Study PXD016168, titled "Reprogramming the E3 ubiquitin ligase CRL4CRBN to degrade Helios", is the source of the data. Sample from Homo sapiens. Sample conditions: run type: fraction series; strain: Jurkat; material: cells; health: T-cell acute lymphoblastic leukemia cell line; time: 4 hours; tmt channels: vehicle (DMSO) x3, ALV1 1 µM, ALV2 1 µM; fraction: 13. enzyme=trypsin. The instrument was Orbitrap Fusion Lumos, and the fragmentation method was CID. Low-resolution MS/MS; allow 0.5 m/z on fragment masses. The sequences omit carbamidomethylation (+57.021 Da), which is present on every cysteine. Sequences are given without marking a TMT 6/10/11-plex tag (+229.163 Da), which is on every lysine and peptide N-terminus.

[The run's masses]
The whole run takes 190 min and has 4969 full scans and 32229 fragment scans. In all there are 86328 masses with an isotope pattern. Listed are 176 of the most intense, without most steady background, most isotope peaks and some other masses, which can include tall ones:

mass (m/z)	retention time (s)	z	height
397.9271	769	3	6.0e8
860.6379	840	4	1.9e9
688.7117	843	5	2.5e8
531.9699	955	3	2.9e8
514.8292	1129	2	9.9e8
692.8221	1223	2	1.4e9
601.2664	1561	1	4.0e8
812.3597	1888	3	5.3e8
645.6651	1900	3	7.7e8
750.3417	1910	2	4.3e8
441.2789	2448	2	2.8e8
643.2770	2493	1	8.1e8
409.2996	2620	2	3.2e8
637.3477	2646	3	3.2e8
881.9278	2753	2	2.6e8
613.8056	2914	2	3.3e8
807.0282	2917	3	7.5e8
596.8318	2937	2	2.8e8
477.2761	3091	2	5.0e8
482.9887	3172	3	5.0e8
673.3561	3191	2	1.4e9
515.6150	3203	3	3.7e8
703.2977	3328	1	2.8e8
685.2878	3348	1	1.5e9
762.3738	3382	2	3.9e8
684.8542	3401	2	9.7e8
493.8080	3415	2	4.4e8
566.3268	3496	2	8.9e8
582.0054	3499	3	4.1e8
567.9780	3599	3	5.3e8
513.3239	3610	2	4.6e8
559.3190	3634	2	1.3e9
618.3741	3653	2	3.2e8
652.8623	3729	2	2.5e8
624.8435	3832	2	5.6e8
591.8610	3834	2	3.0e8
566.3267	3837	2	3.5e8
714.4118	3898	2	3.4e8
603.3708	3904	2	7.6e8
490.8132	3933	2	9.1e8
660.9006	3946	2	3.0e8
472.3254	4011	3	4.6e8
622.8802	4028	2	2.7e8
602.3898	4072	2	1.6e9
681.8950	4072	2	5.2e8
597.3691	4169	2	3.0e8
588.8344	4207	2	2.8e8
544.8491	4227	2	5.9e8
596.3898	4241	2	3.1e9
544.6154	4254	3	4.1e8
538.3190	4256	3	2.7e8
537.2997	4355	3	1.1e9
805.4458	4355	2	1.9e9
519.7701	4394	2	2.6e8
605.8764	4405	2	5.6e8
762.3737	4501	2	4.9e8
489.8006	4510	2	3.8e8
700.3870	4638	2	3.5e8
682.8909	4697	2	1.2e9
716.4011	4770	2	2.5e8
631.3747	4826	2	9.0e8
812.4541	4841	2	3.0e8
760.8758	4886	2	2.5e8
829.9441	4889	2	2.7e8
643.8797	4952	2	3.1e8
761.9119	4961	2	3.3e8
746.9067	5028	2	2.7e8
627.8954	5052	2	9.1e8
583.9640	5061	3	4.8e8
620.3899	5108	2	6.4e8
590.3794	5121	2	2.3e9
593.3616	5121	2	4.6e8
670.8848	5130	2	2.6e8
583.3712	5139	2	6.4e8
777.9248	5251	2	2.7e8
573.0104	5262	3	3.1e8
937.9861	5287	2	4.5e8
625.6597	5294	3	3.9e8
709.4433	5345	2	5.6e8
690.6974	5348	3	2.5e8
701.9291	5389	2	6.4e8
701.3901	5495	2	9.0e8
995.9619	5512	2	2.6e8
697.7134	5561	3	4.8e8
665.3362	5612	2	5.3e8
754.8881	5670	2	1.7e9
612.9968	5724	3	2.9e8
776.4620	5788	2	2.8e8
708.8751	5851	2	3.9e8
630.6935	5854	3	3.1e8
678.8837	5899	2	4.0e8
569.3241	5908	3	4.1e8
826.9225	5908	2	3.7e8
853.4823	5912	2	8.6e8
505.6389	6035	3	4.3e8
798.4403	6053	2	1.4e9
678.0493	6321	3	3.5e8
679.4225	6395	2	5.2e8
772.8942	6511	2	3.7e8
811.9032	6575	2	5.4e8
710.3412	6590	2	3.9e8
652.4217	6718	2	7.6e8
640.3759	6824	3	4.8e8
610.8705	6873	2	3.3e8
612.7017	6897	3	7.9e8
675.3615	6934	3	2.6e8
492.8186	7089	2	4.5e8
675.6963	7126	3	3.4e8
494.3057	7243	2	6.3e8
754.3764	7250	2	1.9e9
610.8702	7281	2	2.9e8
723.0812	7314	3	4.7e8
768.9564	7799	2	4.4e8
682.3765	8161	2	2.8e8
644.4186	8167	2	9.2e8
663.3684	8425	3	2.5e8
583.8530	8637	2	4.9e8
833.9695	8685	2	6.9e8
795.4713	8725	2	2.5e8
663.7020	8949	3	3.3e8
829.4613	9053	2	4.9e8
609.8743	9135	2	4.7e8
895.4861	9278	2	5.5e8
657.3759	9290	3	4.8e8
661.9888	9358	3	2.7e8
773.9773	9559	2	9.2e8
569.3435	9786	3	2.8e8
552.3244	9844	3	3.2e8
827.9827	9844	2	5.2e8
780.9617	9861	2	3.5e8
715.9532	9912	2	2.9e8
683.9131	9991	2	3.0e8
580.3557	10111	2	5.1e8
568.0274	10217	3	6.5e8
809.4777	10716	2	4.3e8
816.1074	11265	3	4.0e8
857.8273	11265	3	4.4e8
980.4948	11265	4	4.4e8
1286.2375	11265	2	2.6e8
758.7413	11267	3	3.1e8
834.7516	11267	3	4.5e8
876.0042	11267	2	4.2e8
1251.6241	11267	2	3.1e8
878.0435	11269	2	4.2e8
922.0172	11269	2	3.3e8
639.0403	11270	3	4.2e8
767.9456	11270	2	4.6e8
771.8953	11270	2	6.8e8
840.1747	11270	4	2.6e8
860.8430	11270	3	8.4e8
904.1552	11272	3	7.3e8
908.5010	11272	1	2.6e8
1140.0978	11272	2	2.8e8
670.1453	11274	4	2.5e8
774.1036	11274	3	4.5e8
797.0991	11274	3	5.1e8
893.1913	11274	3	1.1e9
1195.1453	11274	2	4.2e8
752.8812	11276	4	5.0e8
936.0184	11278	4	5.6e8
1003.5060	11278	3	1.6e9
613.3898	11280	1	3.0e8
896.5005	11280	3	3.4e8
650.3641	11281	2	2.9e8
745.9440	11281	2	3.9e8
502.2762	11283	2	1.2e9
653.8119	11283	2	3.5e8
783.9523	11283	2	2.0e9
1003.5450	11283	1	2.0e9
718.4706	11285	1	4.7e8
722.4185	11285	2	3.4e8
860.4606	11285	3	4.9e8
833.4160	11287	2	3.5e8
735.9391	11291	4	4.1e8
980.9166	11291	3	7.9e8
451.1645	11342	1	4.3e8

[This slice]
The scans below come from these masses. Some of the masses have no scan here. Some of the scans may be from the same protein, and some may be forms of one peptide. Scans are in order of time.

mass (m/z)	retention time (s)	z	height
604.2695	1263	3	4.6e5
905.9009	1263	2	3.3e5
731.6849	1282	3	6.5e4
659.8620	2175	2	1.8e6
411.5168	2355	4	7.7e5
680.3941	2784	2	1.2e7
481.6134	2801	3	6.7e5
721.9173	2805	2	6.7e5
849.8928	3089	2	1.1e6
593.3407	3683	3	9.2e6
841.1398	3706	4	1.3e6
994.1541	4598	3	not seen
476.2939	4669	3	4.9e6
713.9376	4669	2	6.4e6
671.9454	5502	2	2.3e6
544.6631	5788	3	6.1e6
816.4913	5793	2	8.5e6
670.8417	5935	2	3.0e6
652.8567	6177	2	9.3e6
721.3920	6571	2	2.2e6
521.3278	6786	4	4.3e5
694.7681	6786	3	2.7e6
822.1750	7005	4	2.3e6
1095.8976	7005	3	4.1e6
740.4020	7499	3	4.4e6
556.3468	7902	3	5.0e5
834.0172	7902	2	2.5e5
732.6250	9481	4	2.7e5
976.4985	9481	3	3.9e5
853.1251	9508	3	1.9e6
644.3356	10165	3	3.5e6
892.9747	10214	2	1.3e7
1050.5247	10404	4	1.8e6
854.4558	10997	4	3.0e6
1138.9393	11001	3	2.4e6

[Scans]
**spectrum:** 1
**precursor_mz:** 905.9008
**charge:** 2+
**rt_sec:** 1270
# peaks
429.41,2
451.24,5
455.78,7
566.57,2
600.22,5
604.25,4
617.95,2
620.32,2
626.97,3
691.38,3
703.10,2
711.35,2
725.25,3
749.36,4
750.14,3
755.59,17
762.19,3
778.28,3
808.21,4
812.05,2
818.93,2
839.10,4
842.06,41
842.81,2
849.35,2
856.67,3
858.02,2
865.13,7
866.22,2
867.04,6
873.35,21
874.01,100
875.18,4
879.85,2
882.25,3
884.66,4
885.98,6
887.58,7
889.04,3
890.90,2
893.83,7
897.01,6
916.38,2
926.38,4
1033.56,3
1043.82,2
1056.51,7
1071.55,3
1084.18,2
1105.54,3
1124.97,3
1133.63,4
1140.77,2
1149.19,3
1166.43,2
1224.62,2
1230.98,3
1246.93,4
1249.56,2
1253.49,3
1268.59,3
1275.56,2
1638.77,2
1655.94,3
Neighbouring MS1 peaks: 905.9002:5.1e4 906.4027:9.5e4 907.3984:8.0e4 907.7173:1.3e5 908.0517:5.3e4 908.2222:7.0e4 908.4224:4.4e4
Potential peptides: {"AQEYGYDQSM(+15.99)M(+15.99)AR": "90%"}
Source protein: Probable helicase senataxin (SETX, Q7Z333)
Explained peaks: y8 1033.56 | b2 429.41 | b5 778.28 | b7 1056.51 | b8-H2O 1166.43 | y6 or y12²⁺ 755.59 | prec-H2O²⁺ 897.01

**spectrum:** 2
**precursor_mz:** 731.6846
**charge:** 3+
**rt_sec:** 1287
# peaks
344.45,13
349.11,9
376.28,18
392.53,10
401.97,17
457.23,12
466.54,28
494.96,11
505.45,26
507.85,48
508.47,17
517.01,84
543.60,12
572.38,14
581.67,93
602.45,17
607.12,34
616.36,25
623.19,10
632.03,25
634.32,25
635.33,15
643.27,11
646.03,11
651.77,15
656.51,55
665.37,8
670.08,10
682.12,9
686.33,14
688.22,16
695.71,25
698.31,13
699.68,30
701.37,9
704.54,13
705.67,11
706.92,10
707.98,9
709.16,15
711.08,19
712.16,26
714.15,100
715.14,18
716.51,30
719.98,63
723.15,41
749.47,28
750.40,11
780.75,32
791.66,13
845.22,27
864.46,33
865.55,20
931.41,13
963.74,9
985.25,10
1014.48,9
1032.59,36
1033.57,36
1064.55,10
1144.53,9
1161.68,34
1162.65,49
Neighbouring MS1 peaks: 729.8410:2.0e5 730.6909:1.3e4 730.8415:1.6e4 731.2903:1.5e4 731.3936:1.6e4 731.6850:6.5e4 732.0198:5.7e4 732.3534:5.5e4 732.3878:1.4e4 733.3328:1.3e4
Potential peptides: {"CTSHSETPTVDDEEK": "99%"}
Source protein: Supervillin (SVIL, O95425)
Explained peaks: y1 376.28 | y2 505.45 | y3 634.32 | y4 749.47 | y5 864.46 | y7 1064.55 | y8 1161.68 | y8²⁺ 581.67 | y9²⁺ 632.03 | b5²⁺ 401.97 | b6 931.41 | b6²⁺ 466.54 | b7 1032.59 | b7²⁺ 517.01 | b10²⁺ 665.37 | b11²⁺ 723.15 | b12²⁺ 780.75 | b13²⁺ 845.22 | b7-H2O 1014.48 | b7-H2O²⁺ 507.85 | b10-H2O²⁺ 656.51 | b11-H2O²⁺ 714.15 | y4 isotope 750.40 | y5 isotope 865.55

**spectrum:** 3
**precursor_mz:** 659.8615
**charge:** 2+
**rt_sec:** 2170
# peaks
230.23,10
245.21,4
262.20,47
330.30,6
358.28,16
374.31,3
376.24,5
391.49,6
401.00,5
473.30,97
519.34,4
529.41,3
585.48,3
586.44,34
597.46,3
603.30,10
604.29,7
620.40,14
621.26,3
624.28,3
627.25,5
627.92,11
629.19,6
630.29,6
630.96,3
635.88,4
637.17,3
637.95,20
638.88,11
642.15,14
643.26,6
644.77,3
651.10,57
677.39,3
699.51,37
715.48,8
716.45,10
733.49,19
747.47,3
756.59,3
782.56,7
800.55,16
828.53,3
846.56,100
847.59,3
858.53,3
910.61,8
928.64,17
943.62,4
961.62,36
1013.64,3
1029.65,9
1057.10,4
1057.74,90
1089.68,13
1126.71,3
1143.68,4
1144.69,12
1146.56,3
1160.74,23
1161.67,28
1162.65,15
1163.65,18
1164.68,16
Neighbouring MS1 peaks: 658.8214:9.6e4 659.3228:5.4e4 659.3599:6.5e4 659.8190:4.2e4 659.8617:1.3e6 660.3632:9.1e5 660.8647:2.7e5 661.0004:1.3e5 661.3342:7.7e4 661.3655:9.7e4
Potential peptides: {"QDILTQESR": "99%"}
Source protein: Nuclear receptor corepressor 1 (NCOR1, O75376)
Explained peaks: y2 262.20 | y4 519.34 | y5 620.40 | y6 733.49 | y7 846.56 | y8 961.62 | b1 358.28 | b2 473.30 | b3 586.44 | b4 699.51 | b5 800.55 | b6 928.64 | b7 1057.74 | b8 1144.69 | y2-NH3 245.21 | y3-NH3 374.31 | y5-NH3 603.30 | y6-H2O 715.48 | y6-NH3 716.45 | y7-H2O 828.53 | y8-H2O 943.62 | b5-H2O 782.56 | b6-H2O 910.61 | b8-H2O 1126.71 | a1 330.30 | a7 1029.65 | prec-H2O²⁺ 651.10 | y5 isotope 621.26 | y7 isotope 847.59

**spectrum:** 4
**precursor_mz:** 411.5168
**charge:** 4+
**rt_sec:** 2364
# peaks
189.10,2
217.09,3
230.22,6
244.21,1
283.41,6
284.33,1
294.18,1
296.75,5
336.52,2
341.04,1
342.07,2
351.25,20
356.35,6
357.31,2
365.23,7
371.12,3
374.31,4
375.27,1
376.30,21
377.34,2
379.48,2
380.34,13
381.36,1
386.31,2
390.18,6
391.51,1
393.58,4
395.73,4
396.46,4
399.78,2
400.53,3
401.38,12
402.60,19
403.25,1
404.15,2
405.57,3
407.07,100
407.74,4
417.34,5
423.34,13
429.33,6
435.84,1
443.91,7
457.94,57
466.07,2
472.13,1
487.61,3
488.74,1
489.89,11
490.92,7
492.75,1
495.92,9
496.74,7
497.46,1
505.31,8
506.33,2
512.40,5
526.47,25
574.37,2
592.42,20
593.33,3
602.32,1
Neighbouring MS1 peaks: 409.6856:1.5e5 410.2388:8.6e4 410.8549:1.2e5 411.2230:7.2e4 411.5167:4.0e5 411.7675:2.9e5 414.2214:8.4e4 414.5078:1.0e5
Potential peptides: {"KLTIHSEK": "99%"}
Source protein: Protein aurora borealis (BORA, Q6PGQ7)
Explained peaks: y1 376.30 | y2 505.31 | y3 592.42 | y4²⁺ 365.23 | b3²⁺ 401.38 | b4²⁺ 457.94 | b5²⁺ 526.47 | b6³⁺ 380.34 | b7³⁺ 423.34 | b2²⁺ or b5³⁺ 351.25 | prec-H2O⁴⁺ 407.07 | y1 isotope 377.34 | y2 isotope 506.33 | y3 isotope 593.33

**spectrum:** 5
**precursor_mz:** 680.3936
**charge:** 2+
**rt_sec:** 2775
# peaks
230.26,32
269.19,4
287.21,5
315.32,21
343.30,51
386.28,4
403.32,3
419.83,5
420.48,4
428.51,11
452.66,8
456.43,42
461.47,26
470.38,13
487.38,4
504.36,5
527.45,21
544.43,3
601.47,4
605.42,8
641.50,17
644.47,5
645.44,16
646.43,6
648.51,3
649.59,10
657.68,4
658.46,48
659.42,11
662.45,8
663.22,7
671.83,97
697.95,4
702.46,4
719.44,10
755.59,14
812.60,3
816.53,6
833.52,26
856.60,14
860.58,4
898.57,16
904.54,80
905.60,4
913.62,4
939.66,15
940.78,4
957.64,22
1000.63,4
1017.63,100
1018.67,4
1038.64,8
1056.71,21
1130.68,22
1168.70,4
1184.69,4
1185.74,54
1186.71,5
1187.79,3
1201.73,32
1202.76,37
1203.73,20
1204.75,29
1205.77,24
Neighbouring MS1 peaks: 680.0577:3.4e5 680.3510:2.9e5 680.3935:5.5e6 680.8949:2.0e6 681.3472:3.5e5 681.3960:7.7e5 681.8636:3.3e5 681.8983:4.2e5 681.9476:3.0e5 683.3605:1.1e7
Potential peptides: {"LIANNTTVER": "99%"}
Source protein: Actin-like protein 6A (ACTL6A, O96019)
Explained peaks: y3 403.32 | y4 504.36 | y5 605.42 | y6 719.44 | y7 833.52 | y8 904.54 | y9 1017.63 | b1 343.30 | b2 456.43 | b3 527.45 | b4 641.50 | b5 755.59 | b6 856.60 | b7 957.64 | b8 1056.71 | b9 1185.74 | y2-NH3 287.21 | y3-NH3 386.28 | y4-NH3 487.38 | y6-NH3 702.46 | y7-NH3 816.53 | y9-NH3 1000.63 | b7-H2O 939.66 | b8-H2O 1038.64 | b9-NH3 1168.70 | a1 315.32 | a2 428.51 | prec-H2O²⁺ 671.83 | y8 isotope 905.60 | b7-H2O isotope 940.78 | y9 isotope 1018.67 | b9 isotope 1186.71

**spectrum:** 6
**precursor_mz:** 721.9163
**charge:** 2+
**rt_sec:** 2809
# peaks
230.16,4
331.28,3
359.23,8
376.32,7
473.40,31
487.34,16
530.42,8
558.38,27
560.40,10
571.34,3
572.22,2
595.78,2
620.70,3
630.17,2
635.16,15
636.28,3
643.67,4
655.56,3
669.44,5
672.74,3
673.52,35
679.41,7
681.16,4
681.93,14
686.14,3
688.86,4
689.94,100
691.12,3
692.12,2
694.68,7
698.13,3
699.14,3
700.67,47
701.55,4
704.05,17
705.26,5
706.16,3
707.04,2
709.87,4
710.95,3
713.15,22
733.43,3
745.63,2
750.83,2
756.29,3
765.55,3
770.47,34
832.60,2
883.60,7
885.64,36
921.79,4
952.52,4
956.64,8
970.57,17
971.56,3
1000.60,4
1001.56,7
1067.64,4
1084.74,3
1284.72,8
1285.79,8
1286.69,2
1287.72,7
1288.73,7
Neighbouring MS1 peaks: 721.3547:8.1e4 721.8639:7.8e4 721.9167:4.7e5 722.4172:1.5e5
Potential peptides: {"EQAPDISPK": "99%"}
Source protein: Probable helicase senataxin (SETX, Q7Z333)
Explained peaks: y1 376.32 | y2 473.40 | y3 560.40 | y4 673.52 | y6 885.64 | y7 956.64 | y8 1084.74 | b2 487.34 | b3 558.38 | b5 770.47 | b6 883.60 | b7 970.57 | b7-H2O 952.52 | a1 331.28 | a3 530.42 | prec-H2O²⁺ 713.15 | b7 isotope 971.56

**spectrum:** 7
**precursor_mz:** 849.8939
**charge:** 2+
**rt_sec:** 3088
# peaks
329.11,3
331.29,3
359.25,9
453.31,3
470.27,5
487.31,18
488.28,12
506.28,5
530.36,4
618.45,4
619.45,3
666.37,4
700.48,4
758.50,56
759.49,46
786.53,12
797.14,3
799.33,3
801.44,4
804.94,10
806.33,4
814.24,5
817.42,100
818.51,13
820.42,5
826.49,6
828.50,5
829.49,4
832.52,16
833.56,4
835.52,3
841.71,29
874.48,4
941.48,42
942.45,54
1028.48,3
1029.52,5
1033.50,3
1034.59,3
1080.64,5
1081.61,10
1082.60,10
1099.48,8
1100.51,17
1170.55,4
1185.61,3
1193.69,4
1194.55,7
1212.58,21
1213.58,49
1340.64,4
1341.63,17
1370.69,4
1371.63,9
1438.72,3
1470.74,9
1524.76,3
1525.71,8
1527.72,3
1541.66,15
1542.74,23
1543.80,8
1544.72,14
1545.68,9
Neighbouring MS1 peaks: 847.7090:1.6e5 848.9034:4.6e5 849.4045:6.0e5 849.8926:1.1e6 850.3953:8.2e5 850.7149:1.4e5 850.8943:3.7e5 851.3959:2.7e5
Potential peptides: {"EFCCDSALPQSR": "99%"}
Source protein: DNA mismatch repair protein Msh3 (MSH3, P20585)
Explained peaks: y4 487.31 | y7 758.50 | y9 1033.50 | y10 1193.69 | y11 1340.64 | b1 359.25 | b2 506.28 | b3 666.37 | b4 826.49 | b5 941.48 | b6 1028.48 | b7 1099.48 | b8 1212.58 | b11 1524.76 | y4-NH3 470.27 | b7-H2O 1081.61 | b8-H2O 1194.55 | a1 331.29 | prec-NH3²⁺ 841.71

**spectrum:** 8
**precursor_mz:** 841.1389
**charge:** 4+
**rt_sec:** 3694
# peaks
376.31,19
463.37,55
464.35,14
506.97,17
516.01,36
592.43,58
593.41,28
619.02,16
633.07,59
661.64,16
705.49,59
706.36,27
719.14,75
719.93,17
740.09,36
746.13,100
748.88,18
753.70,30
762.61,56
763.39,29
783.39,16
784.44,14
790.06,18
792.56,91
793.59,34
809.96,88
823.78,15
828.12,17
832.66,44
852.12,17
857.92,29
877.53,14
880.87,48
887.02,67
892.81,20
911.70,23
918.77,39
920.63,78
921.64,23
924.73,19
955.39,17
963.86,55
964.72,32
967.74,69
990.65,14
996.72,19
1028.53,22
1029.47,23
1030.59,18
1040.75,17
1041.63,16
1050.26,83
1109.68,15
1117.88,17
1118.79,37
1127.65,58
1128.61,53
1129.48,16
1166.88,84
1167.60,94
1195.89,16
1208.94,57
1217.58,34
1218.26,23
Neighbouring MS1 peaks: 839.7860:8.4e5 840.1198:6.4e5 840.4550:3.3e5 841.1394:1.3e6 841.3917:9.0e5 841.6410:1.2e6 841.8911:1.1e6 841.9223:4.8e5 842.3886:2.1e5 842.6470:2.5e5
Potential peptides: {"YCTETSGVHGDSPYGSGTMDTHSLESK": "99%"}
Source protein: Supervillin (SVIL, O95425)
Explained peaks: y1 376.31 | y2 463.37 | y3 592.43 | y4 705.49 | y5 792.56 | y7 1030.59 | y7²⁺ 516.01 | y13²⁺ 790.06 | y16²⁺ 963.86 | y19³⁺ 746.13 | y20²⁺ 1167.60 | b4 783.39 | b7 1028.53 | b8 1127.65 | b9²⁺ 633.07 | b10²⁺ 661.64 | b11²⁺ 719.14 | b12²⁺ 762.61 | b20²⁺ 1166.88 | y2 isotope 464.35 | y3 isotope 593.41 | y4 isotope 706.36 | y5 isotope 793.59 | b8 isotope 1128.61

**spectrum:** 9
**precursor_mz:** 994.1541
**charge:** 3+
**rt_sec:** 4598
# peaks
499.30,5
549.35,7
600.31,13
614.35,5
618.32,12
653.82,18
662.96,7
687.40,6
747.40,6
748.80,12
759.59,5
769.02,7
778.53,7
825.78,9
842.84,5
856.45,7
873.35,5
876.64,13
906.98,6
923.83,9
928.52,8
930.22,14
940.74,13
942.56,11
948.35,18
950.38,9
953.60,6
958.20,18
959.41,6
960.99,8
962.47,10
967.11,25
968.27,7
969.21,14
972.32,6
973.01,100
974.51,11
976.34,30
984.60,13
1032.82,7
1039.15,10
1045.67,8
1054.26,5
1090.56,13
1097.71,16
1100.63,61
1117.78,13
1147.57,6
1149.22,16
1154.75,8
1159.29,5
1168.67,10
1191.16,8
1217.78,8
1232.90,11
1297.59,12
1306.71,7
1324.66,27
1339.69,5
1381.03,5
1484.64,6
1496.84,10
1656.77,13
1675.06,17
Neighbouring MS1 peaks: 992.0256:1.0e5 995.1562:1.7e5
Potential peptides: {"LQEANAQLAEQACPHDVEM(+15.99)TPVQR": "99%"}
Source protein: Lethal(2) giant larvae protein homolog 1 (LLGL1, Q15334)
Explained peaks: y4 499.30 | y6 747.40 | y7 876.64 | y9 1090.56 | y10²⁺ 614.35 | y11 1324.66 | y11²⁺ 662.96 | y12 1484.64 | y13²⁺ 778.53 | y15²⁺ 906.98 | y16²⁺ 942.56 | b6 856.45 | b7 984.60 | b8 1097.71 | b9 1168.67 | b10 1297.59 | b12 1496.84 | b12²⁺ 748.80 | b13 1656.77 | b18²⁺ 1117.78 | b22²⁺ 1339.69 | y11-H2O 1306.71 | b20-H2O²⁺ 1232.90 | y5 or b3 600.31

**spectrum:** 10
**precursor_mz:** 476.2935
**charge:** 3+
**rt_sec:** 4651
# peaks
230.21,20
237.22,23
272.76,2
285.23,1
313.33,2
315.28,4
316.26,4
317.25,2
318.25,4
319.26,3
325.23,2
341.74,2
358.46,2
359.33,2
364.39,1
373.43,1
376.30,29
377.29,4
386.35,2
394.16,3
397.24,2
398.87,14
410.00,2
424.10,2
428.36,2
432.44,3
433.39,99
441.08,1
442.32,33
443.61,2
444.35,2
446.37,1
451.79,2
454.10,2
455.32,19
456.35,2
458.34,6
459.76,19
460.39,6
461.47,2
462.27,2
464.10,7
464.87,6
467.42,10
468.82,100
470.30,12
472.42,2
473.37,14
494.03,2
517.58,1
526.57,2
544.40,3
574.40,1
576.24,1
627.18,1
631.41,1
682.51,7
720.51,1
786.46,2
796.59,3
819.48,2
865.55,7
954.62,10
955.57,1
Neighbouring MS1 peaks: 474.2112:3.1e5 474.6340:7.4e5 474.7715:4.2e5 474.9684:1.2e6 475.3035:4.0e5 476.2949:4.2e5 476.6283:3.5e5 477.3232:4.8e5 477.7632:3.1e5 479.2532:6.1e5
Potential peptides: {"EIPLNSAPK": "99%"}
Source protein: Protein SYS1 homolog (SYS1, Q8N2H4)
Explained peaks: y1 376.30 | y2 473.37 | y2²⁺ 237.22 | y3 544.40 | b2 472.42 | b4 682.51 | b5 796.59 | b5²⁺ 398.87 | b6²⁺ 442.32 | b7 954.62 | y2-H2O 455.32 | b6-H2O 865.55 | b6-H2O²⁺ 433.39 | b7-H2O²⁺ 468.82 | a2 444.35 | y1 isotope 377.29 | y2-H2O isotope 456.35

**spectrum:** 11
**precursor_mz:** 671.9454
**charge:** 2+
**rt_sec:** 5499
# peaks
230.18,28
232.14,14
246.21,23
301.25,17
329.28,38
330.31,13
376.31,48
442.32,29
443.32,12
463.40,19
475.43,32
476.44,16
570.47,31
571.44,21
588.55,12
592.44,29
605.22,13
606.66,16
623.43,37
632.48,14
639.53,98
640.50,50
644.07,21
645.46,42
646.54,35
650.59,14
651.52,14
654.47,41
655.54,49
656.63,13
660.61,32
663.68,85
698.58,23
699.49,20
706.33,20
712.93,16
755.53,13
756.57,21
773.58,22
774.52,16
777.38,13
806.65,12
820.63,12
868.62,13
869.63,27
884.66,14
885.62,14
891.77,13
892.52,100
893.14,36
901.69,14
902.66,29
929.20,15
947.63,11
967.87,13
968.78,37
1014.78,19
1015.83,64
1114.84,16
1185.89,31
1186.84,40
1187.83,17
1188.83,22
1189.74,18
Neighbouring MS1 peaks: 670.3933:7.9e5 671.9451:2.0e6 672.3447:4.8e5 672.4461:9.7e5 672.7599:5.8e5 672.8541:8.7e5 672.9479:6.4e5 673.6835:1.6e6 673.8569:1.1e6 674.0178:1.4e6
Potential peptides: {"VLQQGIVK": "99%"}
Source protein: Actin-like protein 6A (ACTL6A, O96019) (or a close relative)
Explained peaks: y1 376.31 | y2 475.43 | y3 588.55 | y4 645.46 | y5 773.58 | y6 901.69 | y7 1014.78 | b1 329.28 | b2 442.32 | b4 698.58 | b5 755.53 | b6 868.62 | a1 301.25 | b3 or y3-H2O 570.47

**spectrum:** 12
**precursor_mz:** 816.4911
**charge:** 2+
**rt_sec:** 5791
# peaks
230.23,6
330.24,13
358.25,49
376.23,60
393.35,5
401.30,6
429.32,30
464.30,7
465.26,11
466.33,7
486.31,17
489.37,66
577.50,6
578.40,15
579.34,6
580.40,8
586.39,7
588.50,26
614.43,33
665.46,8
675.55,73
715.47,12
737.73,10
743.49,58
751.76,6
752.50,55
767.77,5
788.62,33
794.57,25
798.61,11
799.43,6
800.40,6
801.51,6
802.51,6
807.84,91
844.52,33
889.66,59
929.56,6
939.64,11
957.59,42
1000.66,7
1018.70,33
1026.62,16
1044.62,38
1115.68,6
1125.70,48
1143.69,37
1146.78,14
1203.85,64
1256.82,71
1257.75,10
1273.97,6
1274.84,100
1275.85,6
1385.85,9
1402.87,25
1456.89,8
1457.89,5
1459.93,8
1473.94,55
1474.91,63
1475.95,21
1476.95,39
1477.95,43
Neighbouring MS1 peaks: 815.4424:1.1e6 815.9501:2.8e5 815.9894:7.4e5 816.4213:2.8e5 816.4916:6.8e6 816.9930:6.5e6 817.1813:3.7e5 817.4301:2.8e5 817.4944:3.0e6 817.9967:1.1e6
Potential peptides: {"QAGQETLSVLK": "99%"}
Source protein: Methyltransferase HEMK2 (HEMK2, Q9Y5N5)
Explained peaks: y1 376.23 | y2 489.37 | y3 588.50 | y4 675.55 | y5 788.62 | y6 889.66 | y7 1018.70 | y8 1146.78 | y9 1203.85 | y10 1274.84 | b1 358.25 | b2 429.32 | b3 486.31 | b4 614.43 | b5 743.49 | b6 844.52 | b7 957.59 | b8 1044.62 | b9 1143.69 | b10 1256.82 | y7-H2O 1000.66 | b7-H2O 939.64 | b8-H2O 1026.62 | b9-H2O 1125.70 | a1 330.24 | a2 401.30 | a4 586.39 | a5 715.47 | a7 929.56 | a9 1115.68 | prec-H2O²⁺ 807.84 | y10 isotope 1275.85

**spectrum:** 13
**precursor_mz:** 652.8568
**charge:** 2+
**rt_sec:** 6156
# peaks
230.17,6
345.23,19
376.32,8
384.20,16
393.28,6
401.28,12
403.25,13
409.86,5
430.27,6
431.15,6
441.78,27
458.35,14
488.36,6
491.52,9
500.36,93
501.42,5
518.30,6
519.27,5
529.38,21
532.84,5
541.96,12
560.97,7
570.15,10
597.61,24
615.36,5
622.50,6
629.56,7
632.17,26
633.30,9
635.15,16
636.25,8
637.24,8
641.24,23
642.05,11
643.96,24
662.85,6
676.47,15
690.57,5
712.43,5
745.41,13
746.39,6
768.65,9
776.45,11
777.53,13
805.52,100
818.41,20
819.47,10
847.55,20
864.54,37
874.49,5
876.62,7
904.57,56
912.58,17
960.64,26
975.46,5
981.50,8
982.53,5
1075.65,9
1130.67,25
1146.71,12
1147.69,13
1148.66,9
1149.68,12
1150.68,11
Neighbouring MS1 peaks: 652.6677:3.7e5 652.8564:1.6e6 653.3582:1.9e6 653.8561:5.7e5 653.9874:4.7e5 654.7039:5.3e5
Potential peptides: {"DLAFEVPER": "99%"}
Source protein: KAT8 regulatory NSL complex subunit 3 (KANSL3, Q9P2N6)
Explained peaks: y3 401.28 | y4 500.36 | y6 776.45 | y7 847.55 | y8 960.64 | b1 345.23 | b2 458.35 | b3 529.38 | b4 676.47 | b5 805.52 | b6 904.57 | b8 1130.67 | y3-NH3 384.20 | a2 430.27 | a5 777.53 | a6 876.62 | prec-H2O²⁺ 643.96

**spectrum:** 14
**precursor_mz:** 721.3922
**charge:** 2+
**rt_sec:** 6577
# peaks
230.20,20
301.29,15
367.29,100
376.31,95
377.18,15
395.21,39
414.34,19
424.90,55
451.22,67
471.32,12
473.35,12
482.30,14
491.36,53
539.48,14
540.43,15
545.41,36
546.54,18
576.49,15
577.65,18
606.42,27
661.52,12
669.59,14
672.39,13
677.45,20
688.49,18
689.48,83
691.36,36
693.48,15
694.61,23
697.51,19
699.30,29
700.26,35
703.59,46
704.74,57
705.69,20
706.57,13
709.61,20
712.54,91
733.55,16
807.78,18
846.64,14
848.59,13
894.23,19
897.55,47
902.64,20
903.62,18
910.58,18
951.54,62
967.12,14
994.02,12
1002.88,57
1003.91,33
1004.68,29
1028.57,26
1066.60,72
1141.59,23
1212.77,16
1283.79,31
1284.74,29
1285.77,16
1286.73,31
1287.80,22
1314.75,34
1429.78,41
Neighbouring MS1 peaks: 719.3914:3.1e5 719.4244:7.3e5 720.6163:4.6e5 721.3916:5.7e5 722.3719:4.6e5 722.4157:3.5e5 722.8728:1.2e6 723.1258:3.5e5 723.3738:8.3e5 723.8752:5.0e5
Potential peptides: {"ALMGSFDDK": "99%"}
Source protein: Nuclear receptor corepressor 1 (NCOR1, O75376)
Explained peaks: y1 376.31 | y2 491.36 | y3 606.42 | y6 897.55 | y7 1028.57 | y8 1141.59 | b1 301.29 | b2 414.34 | b3 545.41 | b5 689.48 | b7 951.54 | b8 1066.60 | y2-H2O 473.35 | prec-H2O²⁺ 712.54 | y1 isotope 377.18

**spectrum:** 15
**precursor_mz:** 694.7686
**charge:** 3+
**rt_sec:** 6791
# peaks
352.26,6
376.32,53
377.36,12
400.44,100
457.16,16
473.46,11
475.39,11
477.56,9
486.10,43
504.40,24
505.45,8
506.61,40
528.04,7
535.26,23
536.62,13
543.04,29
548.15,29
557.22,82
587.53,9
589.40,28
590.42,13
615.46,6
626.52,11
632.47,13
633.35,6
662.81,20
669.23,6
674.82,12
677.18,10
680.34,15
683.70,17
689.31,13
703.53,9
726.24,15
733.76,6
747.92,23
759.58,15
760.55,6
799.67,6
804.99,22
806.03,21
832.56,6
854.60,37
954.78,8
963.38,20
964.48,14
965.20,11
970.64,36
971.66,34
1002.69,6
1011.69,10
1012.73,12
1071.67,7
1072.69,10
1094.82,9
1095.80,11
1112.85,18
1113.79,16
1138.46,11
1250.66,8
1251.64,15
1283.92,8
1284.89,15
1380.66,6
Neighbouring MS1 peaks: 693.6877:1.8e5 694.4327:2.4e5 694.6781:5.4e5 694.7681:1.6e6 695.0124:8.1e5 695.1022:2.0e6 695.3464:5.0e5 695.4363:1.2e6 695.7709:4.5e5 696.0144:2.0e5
Potential peptides: {"KPDIVTPNGLNVK": "99%"}
Source protein: Glycogen [starch] synthase, muscle (GYS1, P13807)
Explained peaks: y1 376.32 | y2 475.39 | y3 589.40 | y5 759.58 | y7 970.64 | y7²⁺ 486.10 | y8 1071.67 | y8²⁺ 536.62 | y10 1283.92 | b1 587.53 | b3 799.67 | b3²⁺ 400.44 | b5 1011.69 | b5²⁺ 506.61 | b6 1112.85 | b6²⁺ 557.22 | b8²⁺ 662.81 | y1 isotope 377.36 | y3 isotope 590.42 | y5 isotope 760.55

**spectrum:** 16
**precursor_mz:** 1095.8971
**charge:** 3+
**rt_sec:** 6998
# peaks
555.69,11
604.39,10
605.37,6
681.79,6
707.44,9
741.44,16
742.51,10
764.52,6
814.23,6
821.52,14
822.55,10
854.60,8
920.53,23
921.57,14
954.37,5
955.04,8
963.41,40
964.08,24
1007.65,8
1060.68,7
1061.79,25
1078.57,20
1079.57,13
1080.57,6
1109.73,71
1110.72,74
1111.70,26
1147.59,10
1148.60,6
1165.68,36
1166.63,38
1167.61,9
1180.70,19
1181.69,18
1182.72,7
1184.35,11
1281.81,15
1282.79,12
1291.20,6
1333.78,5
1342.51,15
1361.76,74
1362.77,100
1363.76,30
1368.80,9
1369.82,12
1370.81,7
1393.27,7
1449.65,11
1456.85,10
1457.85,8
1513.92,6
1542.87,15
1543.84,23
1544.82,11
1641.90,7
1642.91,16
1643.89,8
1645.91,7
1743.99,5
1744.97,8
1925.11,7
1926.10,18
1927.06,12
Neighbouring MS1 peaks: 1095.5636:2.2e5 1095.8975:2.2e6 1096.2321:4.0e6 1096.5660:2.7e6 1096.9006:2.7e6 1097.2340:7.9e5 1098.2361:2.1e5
Potential peptides: {"SSSSEGGVSASPVPSVVSSSTAPSALHTLQSR": "99%"}
Source protein: KAT8 regulatory NSL complex subunit 3 (KANSL3, Q9P2N6)
Explained peaks: y5 604.39 | y6 741.44 | y7 854.60 | y10 1109.73 | y10²⁺ 555.69 | y11 1180.70 | y12 1281.81 | y13 1368.80 | y15 1542.87 | y16 1641.90 | y19 1925.11 | y19²⁺ 963.41 | b5 707.44 | b6 764.52 | b8 920.53 | b9 1007.65 | b10 1078.57 | b11 1165.68 | b13 1361.76 | b17 1743.99 | b10-H2O 1060.68 | b11-H2O 1147.59 | b16-H2O²⁺ 814.23 | a13 1333.78 | b7 or y16²⁺ 821.52 | y6 isotope 742.51 | b8 isotope 921.57 | b10 isotope 1079.57 | b11-H2O isotope 1148.60 | y12 isotope 1282.79

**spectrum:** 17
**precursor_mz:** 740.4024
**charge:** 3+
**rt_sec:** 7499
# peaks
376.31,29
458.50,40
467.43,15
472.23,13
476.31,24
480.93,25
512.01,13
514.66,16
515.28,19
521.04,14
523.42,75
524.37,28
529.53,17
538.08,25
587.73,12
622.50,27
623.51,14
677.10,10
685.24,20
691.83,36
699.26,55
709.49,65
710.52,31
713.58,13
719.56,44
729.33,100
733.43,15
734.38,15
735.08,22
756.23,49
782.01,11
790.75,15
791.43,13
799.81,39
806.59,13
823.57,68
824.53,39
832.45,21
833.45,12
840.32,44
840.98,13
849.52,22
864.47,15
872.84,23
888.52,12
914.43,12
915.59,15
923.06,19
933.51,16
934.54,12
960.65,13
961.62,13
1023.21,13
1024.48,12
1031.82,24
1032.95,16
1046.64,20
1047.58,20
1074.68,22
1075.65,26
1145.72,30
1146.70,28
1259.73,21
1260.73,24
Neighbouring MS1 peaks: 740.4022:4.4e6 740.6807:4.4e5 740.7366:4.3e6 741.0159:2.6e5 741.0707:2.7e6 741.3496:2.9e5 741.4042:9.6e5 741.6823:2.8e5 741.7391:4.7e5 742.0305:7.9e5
Potential peptides: {"MDAGEVTLVNHNSVFK": "99%"}
Source protein: Sentrin-specific protease 1 (SENP1, Q9P0U3)
Explained peaks: y1 376.31 | y2 523.42 | y3 622.50 | y4 709.49 | y5 823.57 | y6 960.65 | y6²⁺ 480.93 | y7 1074.68 | y7²⁺ 538.08 | y8²⁺ 587.73 | y14²⁺ 872.84 | b2 476.31 | b5 733.43 | b6 832.45 | b7 933.51 | b8 1046.64 | b9 1145.72 | b10 1259.73 | b11²⁺ 699.26 | b12²⁺ 756.23 | b13²⁺ 799.81 | y2 isotope 524.37 | y3 isotope 623.51 | y4 isotope 710.52 | y5 isotope 824.53 | b6 isotope 833.45 | b7 isotope 934.54

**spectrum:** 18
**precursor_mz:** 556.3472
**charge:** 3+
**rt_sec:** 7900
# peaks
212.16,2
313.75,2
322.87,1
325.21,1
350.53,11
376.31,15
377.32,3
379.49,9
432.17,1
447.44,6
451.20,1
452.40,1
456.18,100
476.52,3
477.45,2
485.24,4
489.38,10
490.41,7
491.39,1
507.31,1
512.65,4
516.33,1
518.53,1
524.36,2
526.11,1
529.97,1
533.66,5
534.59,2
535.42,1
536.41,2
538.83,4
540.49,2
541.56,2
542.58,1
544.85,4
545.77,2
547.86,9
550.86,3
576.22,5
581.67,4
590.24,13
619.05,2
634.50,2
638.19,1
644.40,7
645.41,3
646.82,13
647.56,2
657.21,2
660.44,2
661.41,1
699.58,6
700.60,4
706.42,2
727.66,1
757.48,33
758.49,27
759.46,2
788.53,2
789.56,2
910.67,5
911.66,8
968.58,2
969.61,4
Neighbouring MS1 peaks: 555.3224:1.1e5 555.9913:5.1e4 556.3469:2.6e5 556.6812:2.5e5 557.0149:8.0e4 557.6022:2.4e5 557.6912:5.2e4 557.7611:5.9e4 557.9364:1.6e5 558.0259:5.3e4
Potential peptides: {"GQTQIPNPLLK": "99%"}
Source protein: Transcription termination factor 4, mitochondrial (MTERF4, Q7Z6M4)
Explained peaks: y1 376.31 | y2 489.38 | y4 699.58 | y4²⁺ 350.53 | y6 910.67 | y6²⁺ 456.18 | y7²⁺ 512.65 | b4 644.40 | b5 757.48 | b5²⁺ 379.49 | b7 968.58 | b9²⁺ 590.24 | b10²⁺ 646.82 | y1 isotope 377.32 | b4 isotope 645.41

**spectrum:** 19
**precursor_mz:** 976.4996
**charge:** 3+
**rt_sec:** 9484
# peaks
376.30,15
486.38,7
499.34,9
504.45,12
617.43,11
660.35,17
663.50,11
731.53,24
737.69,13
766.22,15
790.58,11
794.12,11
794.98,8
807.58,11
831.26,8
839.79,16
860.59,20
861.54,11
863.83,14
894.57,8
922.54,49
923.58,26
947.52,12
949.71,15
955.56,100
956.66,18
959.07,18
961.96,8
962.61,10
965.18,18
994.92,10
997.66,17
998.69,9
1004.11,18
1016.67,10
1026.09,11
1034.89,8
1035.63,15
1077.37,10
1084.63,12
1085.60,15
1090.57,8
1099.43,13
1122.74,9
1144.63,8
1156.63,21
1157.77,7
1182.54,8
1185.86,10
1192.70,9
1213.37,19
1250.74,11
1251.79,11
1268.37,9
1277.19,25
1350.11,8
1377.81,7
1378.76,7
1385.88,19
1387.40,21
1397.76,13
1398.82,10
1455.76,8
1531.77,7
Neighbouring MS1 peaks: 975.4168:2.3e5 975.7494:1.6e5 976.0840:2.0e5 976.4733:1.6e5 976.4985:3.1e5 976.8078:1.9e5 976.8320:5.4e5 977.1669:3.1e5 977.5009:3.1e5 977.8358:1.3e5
Potential peptides: {"DTTLFDLSQFGSSNTSHENLQK": "99%"}
Source protein: DNA mismatch repair protein Msh3 (MSH3, P20585)
Explained peaks: y1 376.30 | y2 504.45 | y3 617.43 | y4 731.53 | y5 860.59 | y6 997.66 | y6²⁺ 499.34 | y7 1084.63 | y11²⁺ 737.69 | y12²⁺ 766.22 | y13²⁺ 839.79 | b4 660.35 | b5 807.58 | b7 1035.63 | b8 1122.74 | b9 1250.74 | b10 1397.76 | b17²⁺ 1034.89 | y2-H2O 486.38 | y11-H2O 1455.76 | a6 or y14-H2O²⁺ 894.57 | b6 or b15²⁺ 922.54 | y5 isotope 861.54 | y6 isotope 998.69 | b10 isotope 1398.82

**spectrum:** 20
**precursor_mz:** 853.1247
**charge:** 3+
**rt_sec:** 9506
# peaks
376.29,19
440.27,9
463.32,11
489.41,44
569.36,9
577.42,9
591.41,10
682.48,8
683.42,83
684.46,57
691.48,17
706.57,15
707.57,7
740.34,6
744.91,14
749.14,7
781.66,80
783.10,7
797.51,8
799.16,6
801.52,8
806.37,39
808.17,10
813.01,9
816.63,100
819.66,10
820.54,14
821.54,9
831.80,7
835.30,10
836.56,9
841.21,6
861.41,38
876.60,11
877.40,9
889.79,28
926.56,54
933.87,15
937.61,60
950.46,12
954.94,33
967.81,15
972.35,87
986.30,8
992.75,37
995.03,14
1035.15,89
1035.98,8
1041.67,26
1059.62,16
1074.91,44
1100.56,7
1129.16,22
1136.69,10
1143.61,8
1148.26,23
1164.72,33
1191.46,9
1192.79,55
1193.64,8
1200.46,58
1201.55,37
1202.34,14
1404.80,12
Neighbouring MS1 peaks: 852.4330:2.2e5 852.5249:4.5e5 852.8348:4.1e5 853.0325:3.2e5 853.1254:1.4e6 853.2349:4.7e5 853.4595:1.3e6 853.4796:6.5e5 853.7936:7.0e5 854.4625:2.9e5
Potential peptides: {"PLEDIEARPDMQLESDLK": "99%"}
Source protein: Supervillin (SVIL, O95425)
Explained peaks: y1 376.29 | y2 489.41 | y4 691.48 | y5 820.54 | y8 1192.79 | y10 1404.80 | y12²⁺ 816.63 | y14²⁺ 937.61 | y15²⁺ 995.03 | y16²⁺ 1059.62 | b2 440.27 | b3 569.36 | b5 797.51 | b6 926.56 | b8²⁺ 577.42 | b10²⁺ 683.42 | b11²⁺ 749.14 | b12²⁺ 813.01 | b16²⁺ 1035.15 | y15-H2O²⁺ 986.30 | b8-NH3 1136.69 | y5 isotope 821.54 | y8 isotope 1193.64

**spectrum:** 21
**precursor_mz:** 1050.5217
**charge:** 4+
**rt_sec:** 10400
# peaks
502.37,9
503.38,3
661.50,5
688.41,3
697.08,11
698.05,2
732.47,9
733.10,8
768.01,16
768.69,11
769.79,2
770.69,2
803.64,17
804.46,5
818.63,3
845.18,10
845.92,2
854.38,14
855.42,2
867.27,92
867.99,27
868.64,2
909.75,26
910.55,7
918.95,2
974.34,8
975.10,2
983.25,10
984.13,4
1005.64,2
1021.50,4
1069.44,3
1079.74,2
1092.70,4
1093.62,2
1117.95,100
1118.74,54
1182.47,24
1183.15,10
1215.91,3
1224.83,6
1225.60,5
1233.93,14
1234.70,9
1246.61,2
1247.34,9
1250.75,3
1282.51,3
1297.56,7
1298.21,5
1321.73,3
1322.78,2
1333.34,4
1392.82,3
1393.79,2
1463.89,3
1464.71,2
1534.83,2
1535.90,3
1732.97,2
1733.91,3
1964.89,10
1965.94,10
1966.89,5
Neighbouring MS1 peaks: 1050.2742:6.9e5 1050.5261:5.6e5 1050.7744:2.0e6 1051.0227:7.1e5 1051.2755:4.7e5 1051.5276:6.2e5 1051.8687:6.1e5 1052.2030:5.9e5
Potential peptides: {"SM(+15.99)TN(+0.98)EAAAASAAAAAATEEPPPPLPPPPEPISTEPVETSR": "30%"}
Source protein: Nuclear receptor corepressor 1 (NCOR1, O75376), if the peptide is right
Explained peaks: y6 688.41 | y15²⁺ 818.63 | y16 1732.97 | y16²⁺ 867.27 | y20²⁺ 1069.44 | y21²⁺ 1117.95 | y22²⁺ 1182.47 | b15 1535.90 | b15²⁺ 768.69 | b17²⁺ 854.38 | b24²⁺ 1233.93 | b25²⁺ 1282.51

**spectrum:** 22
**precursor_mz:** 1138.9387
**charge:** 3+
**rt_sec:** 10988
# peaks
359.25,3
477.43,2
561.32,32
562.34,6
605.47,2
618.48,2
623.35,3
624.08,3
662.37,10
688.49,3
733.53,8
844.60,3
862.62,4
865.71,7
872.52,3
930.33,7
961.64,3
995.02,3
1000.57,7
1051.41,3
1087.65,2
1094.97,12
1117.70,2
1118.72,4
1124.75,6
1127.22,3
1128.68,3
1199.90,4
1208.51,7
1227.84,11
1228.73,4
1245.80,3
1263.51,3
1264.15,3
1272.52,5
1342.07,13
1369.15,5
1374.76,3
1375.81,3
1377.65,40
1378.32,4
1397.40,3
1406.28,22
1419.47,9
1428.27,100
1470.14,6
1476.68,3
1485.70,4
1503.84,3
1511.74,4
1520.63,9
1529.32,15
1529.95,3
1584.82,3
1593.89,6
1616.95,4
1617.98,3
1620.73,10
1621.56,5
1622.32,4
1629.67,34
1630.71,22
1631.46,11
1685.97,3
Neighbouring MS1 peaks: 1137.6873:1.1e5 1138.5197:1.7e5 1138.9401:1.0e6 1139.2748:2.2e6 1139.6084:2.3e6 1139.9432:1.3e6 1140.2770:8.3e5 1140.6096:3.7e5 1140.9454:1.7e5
Potential peptides: {"ESDTPLQQVSIEEILEEQRVEQQTK": "99%"}
Source protein: U6 snRNA-associated Sm-like protein LSm1 (LSM1, O15116)
Explained peaks: y2 477.43 | y3 605.47 | y4 733.53 | y5 862.62 | y6 961.64 | y7 1117.70 | y8 1245.80 | y9 1374.76 | y10 1503.84 | y11 1616.95 | y12²⁺ 865.71 | y16²⁺ 1094.97 | y21²⁺ 1377.65 | y22²⁺ 1428.27 | b3 561.32 | b4 662.37 | b6 872.52 | b7 1000.57 | b8 1128.68 | b13 1685.97 | b21²⁺ 1342.07 | b19²⁺ or b9 1227.84 | b24²⁺ or y24-NH3²⁺ 1520.63 | b3 isotope 562.34 | y9 isotope 1375.81 | y11 isotope 1617.98

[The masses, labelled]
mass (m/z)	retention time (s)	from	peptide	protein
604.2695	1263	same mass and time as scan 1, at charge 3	AQEYGYDQSM(+15.99)M(+15.99)AR	SETX
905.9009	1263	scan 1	AQEYGYDQSM(+15.99)M(+15.99)AR	SETX
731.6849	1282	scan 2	CTSHSETPTVDDEEK	SVIL
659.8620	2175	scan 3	QDILTQESR	NCOR1
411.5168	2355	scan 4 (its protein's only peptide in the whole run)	KLTIHSEK	BORA (rests on one peptide)
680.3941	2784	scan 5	LIANNTTVER	ACTL6A
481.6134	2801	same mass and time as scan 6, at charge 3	EQAPDISPK	SETX
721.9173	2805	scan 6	EQAPDISPK	SETX
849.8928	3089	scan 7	EFCCDSALPQSR	MSH3
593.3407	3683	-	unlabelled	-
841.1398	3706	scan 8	YCTETSGVHGDSPYGSGTMDTHSLESK	SVIL
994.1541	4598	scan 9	LQEANAQLAEQACPHDVEM(+15.99)TPVQR	LLGL1
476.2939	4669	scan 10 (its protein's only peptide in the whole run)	EIPLNSAPK	SYS1 (rests on one peptide)
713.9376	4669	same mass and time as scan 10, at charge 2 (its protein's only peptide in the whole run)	EIPLNSAPK	SYS1 (rests on one peptide)
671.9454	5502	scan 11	VLQQGIVK	ACTL6A (or a close relative)
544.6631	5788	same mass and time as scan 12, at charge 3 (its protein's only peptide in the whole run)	QAGQETLSVLK	HEMK2 (rests on one peptide)
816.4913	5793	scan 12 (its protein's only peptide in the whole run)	QAGQETLSVLK	HEMK2 (rests on one peptide)
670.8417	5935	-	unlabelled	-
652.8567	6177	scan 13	DLAFEVPER	KANSL3
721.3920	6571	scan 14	ALMGSFDDK	NCOR1
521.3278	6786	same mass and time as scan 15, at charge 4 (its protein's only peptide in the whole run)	KPDIVTPNGLNVK	GYS1 (rests on one peptide)
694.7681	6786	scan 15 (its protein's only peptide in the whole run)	KPDIVTPNGLNVK	GYS1 (rests on one peptide)
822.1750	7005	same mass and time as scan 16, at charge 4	SSSSEGGVSASPVPSVVSSSTAPSALHTLQSR	KANSL3
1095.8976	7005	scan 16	SSSSEGGVSASPVPSVVSSSTAPSALHTLQSR	KANSL3
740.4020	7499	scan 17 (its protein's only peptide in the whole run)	MDAGEVTLVNHNSVFK	SENP1 (rests on one peptide)
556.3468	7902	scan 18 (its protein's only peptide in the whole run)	GQTQIPNPLLK	MTERF4 (rests on one peptide)
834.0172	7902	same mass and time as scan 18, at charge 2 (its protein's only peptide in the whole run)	GQTQIPNPLLK	MTERF4 (rests on one peptide)
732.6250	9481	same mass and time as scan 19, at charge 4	DTTLFDLSQFGSSNTSHENLQK	MSH3
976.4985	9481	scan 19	DTTLFDLSQFGSSNTSHENLQK	MSH3
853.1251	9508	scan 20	PLEDIEARPDMQLESDLK	SVIL
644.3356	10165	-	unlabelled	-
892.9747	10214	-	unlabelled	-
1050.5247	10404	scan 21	SM(+15.99)TN(+0.98)EAAAASAAAAAATEEPPPPLPPPPEPISTEPVETSR (only a guess)	NCOR1, if the peptide is right
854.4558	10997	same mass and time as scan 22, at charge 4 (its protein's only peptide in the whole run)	ESDTPLQQVSIEEILEEQRVEQQTK	LSM1 (rests on one peptide)
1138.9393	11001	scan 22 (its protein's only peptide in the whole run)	ESDTPLQQVSIEEILEEQRVEQQTK	LSM1 (rests on one peptide)

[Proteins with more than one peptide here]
- Scans 1 and 6: 2 peptides of Probable helicase senataxin (SETX, Q7Z333). These scans cover residues 941-949 and 2220-2232 of its 2677 residues.
- Scans 2, 8 and 20: 3 peptides of Supervillin (SVIL, O95425). These scans cover residues 75-101, 671-685 and 1249-1266 of its 2214 residues.
- Scans 3 and 14: 2 peptides of Nuclear receptor corepressor 1 (NCOR1, O75376). These scans cover residues 1357-1365 and 2270-2278 of its 2440 residues. Scan 21 may belong here too.
- Scans 5 and 11: 2 peptides of Actin-like protein 6A (ACTL6A, O96019). These scans cover residues 187-194 and 380-389 of its 429 residues. 1 of the peptides could also come from a close relative.
- Scans 7 and 19: 2 peptides of DNA mismatch repair protein Msh3 (MSH3, P20585). These scans cover residues 139-150 and 194-215 of its 1137 residues.
- Scans 13 and 16: 2 peptides of KAT8 regulatory NSL complex subunit 3 (KANSL3, Q9P2N6). These scans cover residues 501-509 and 700-731 of its 904 residues.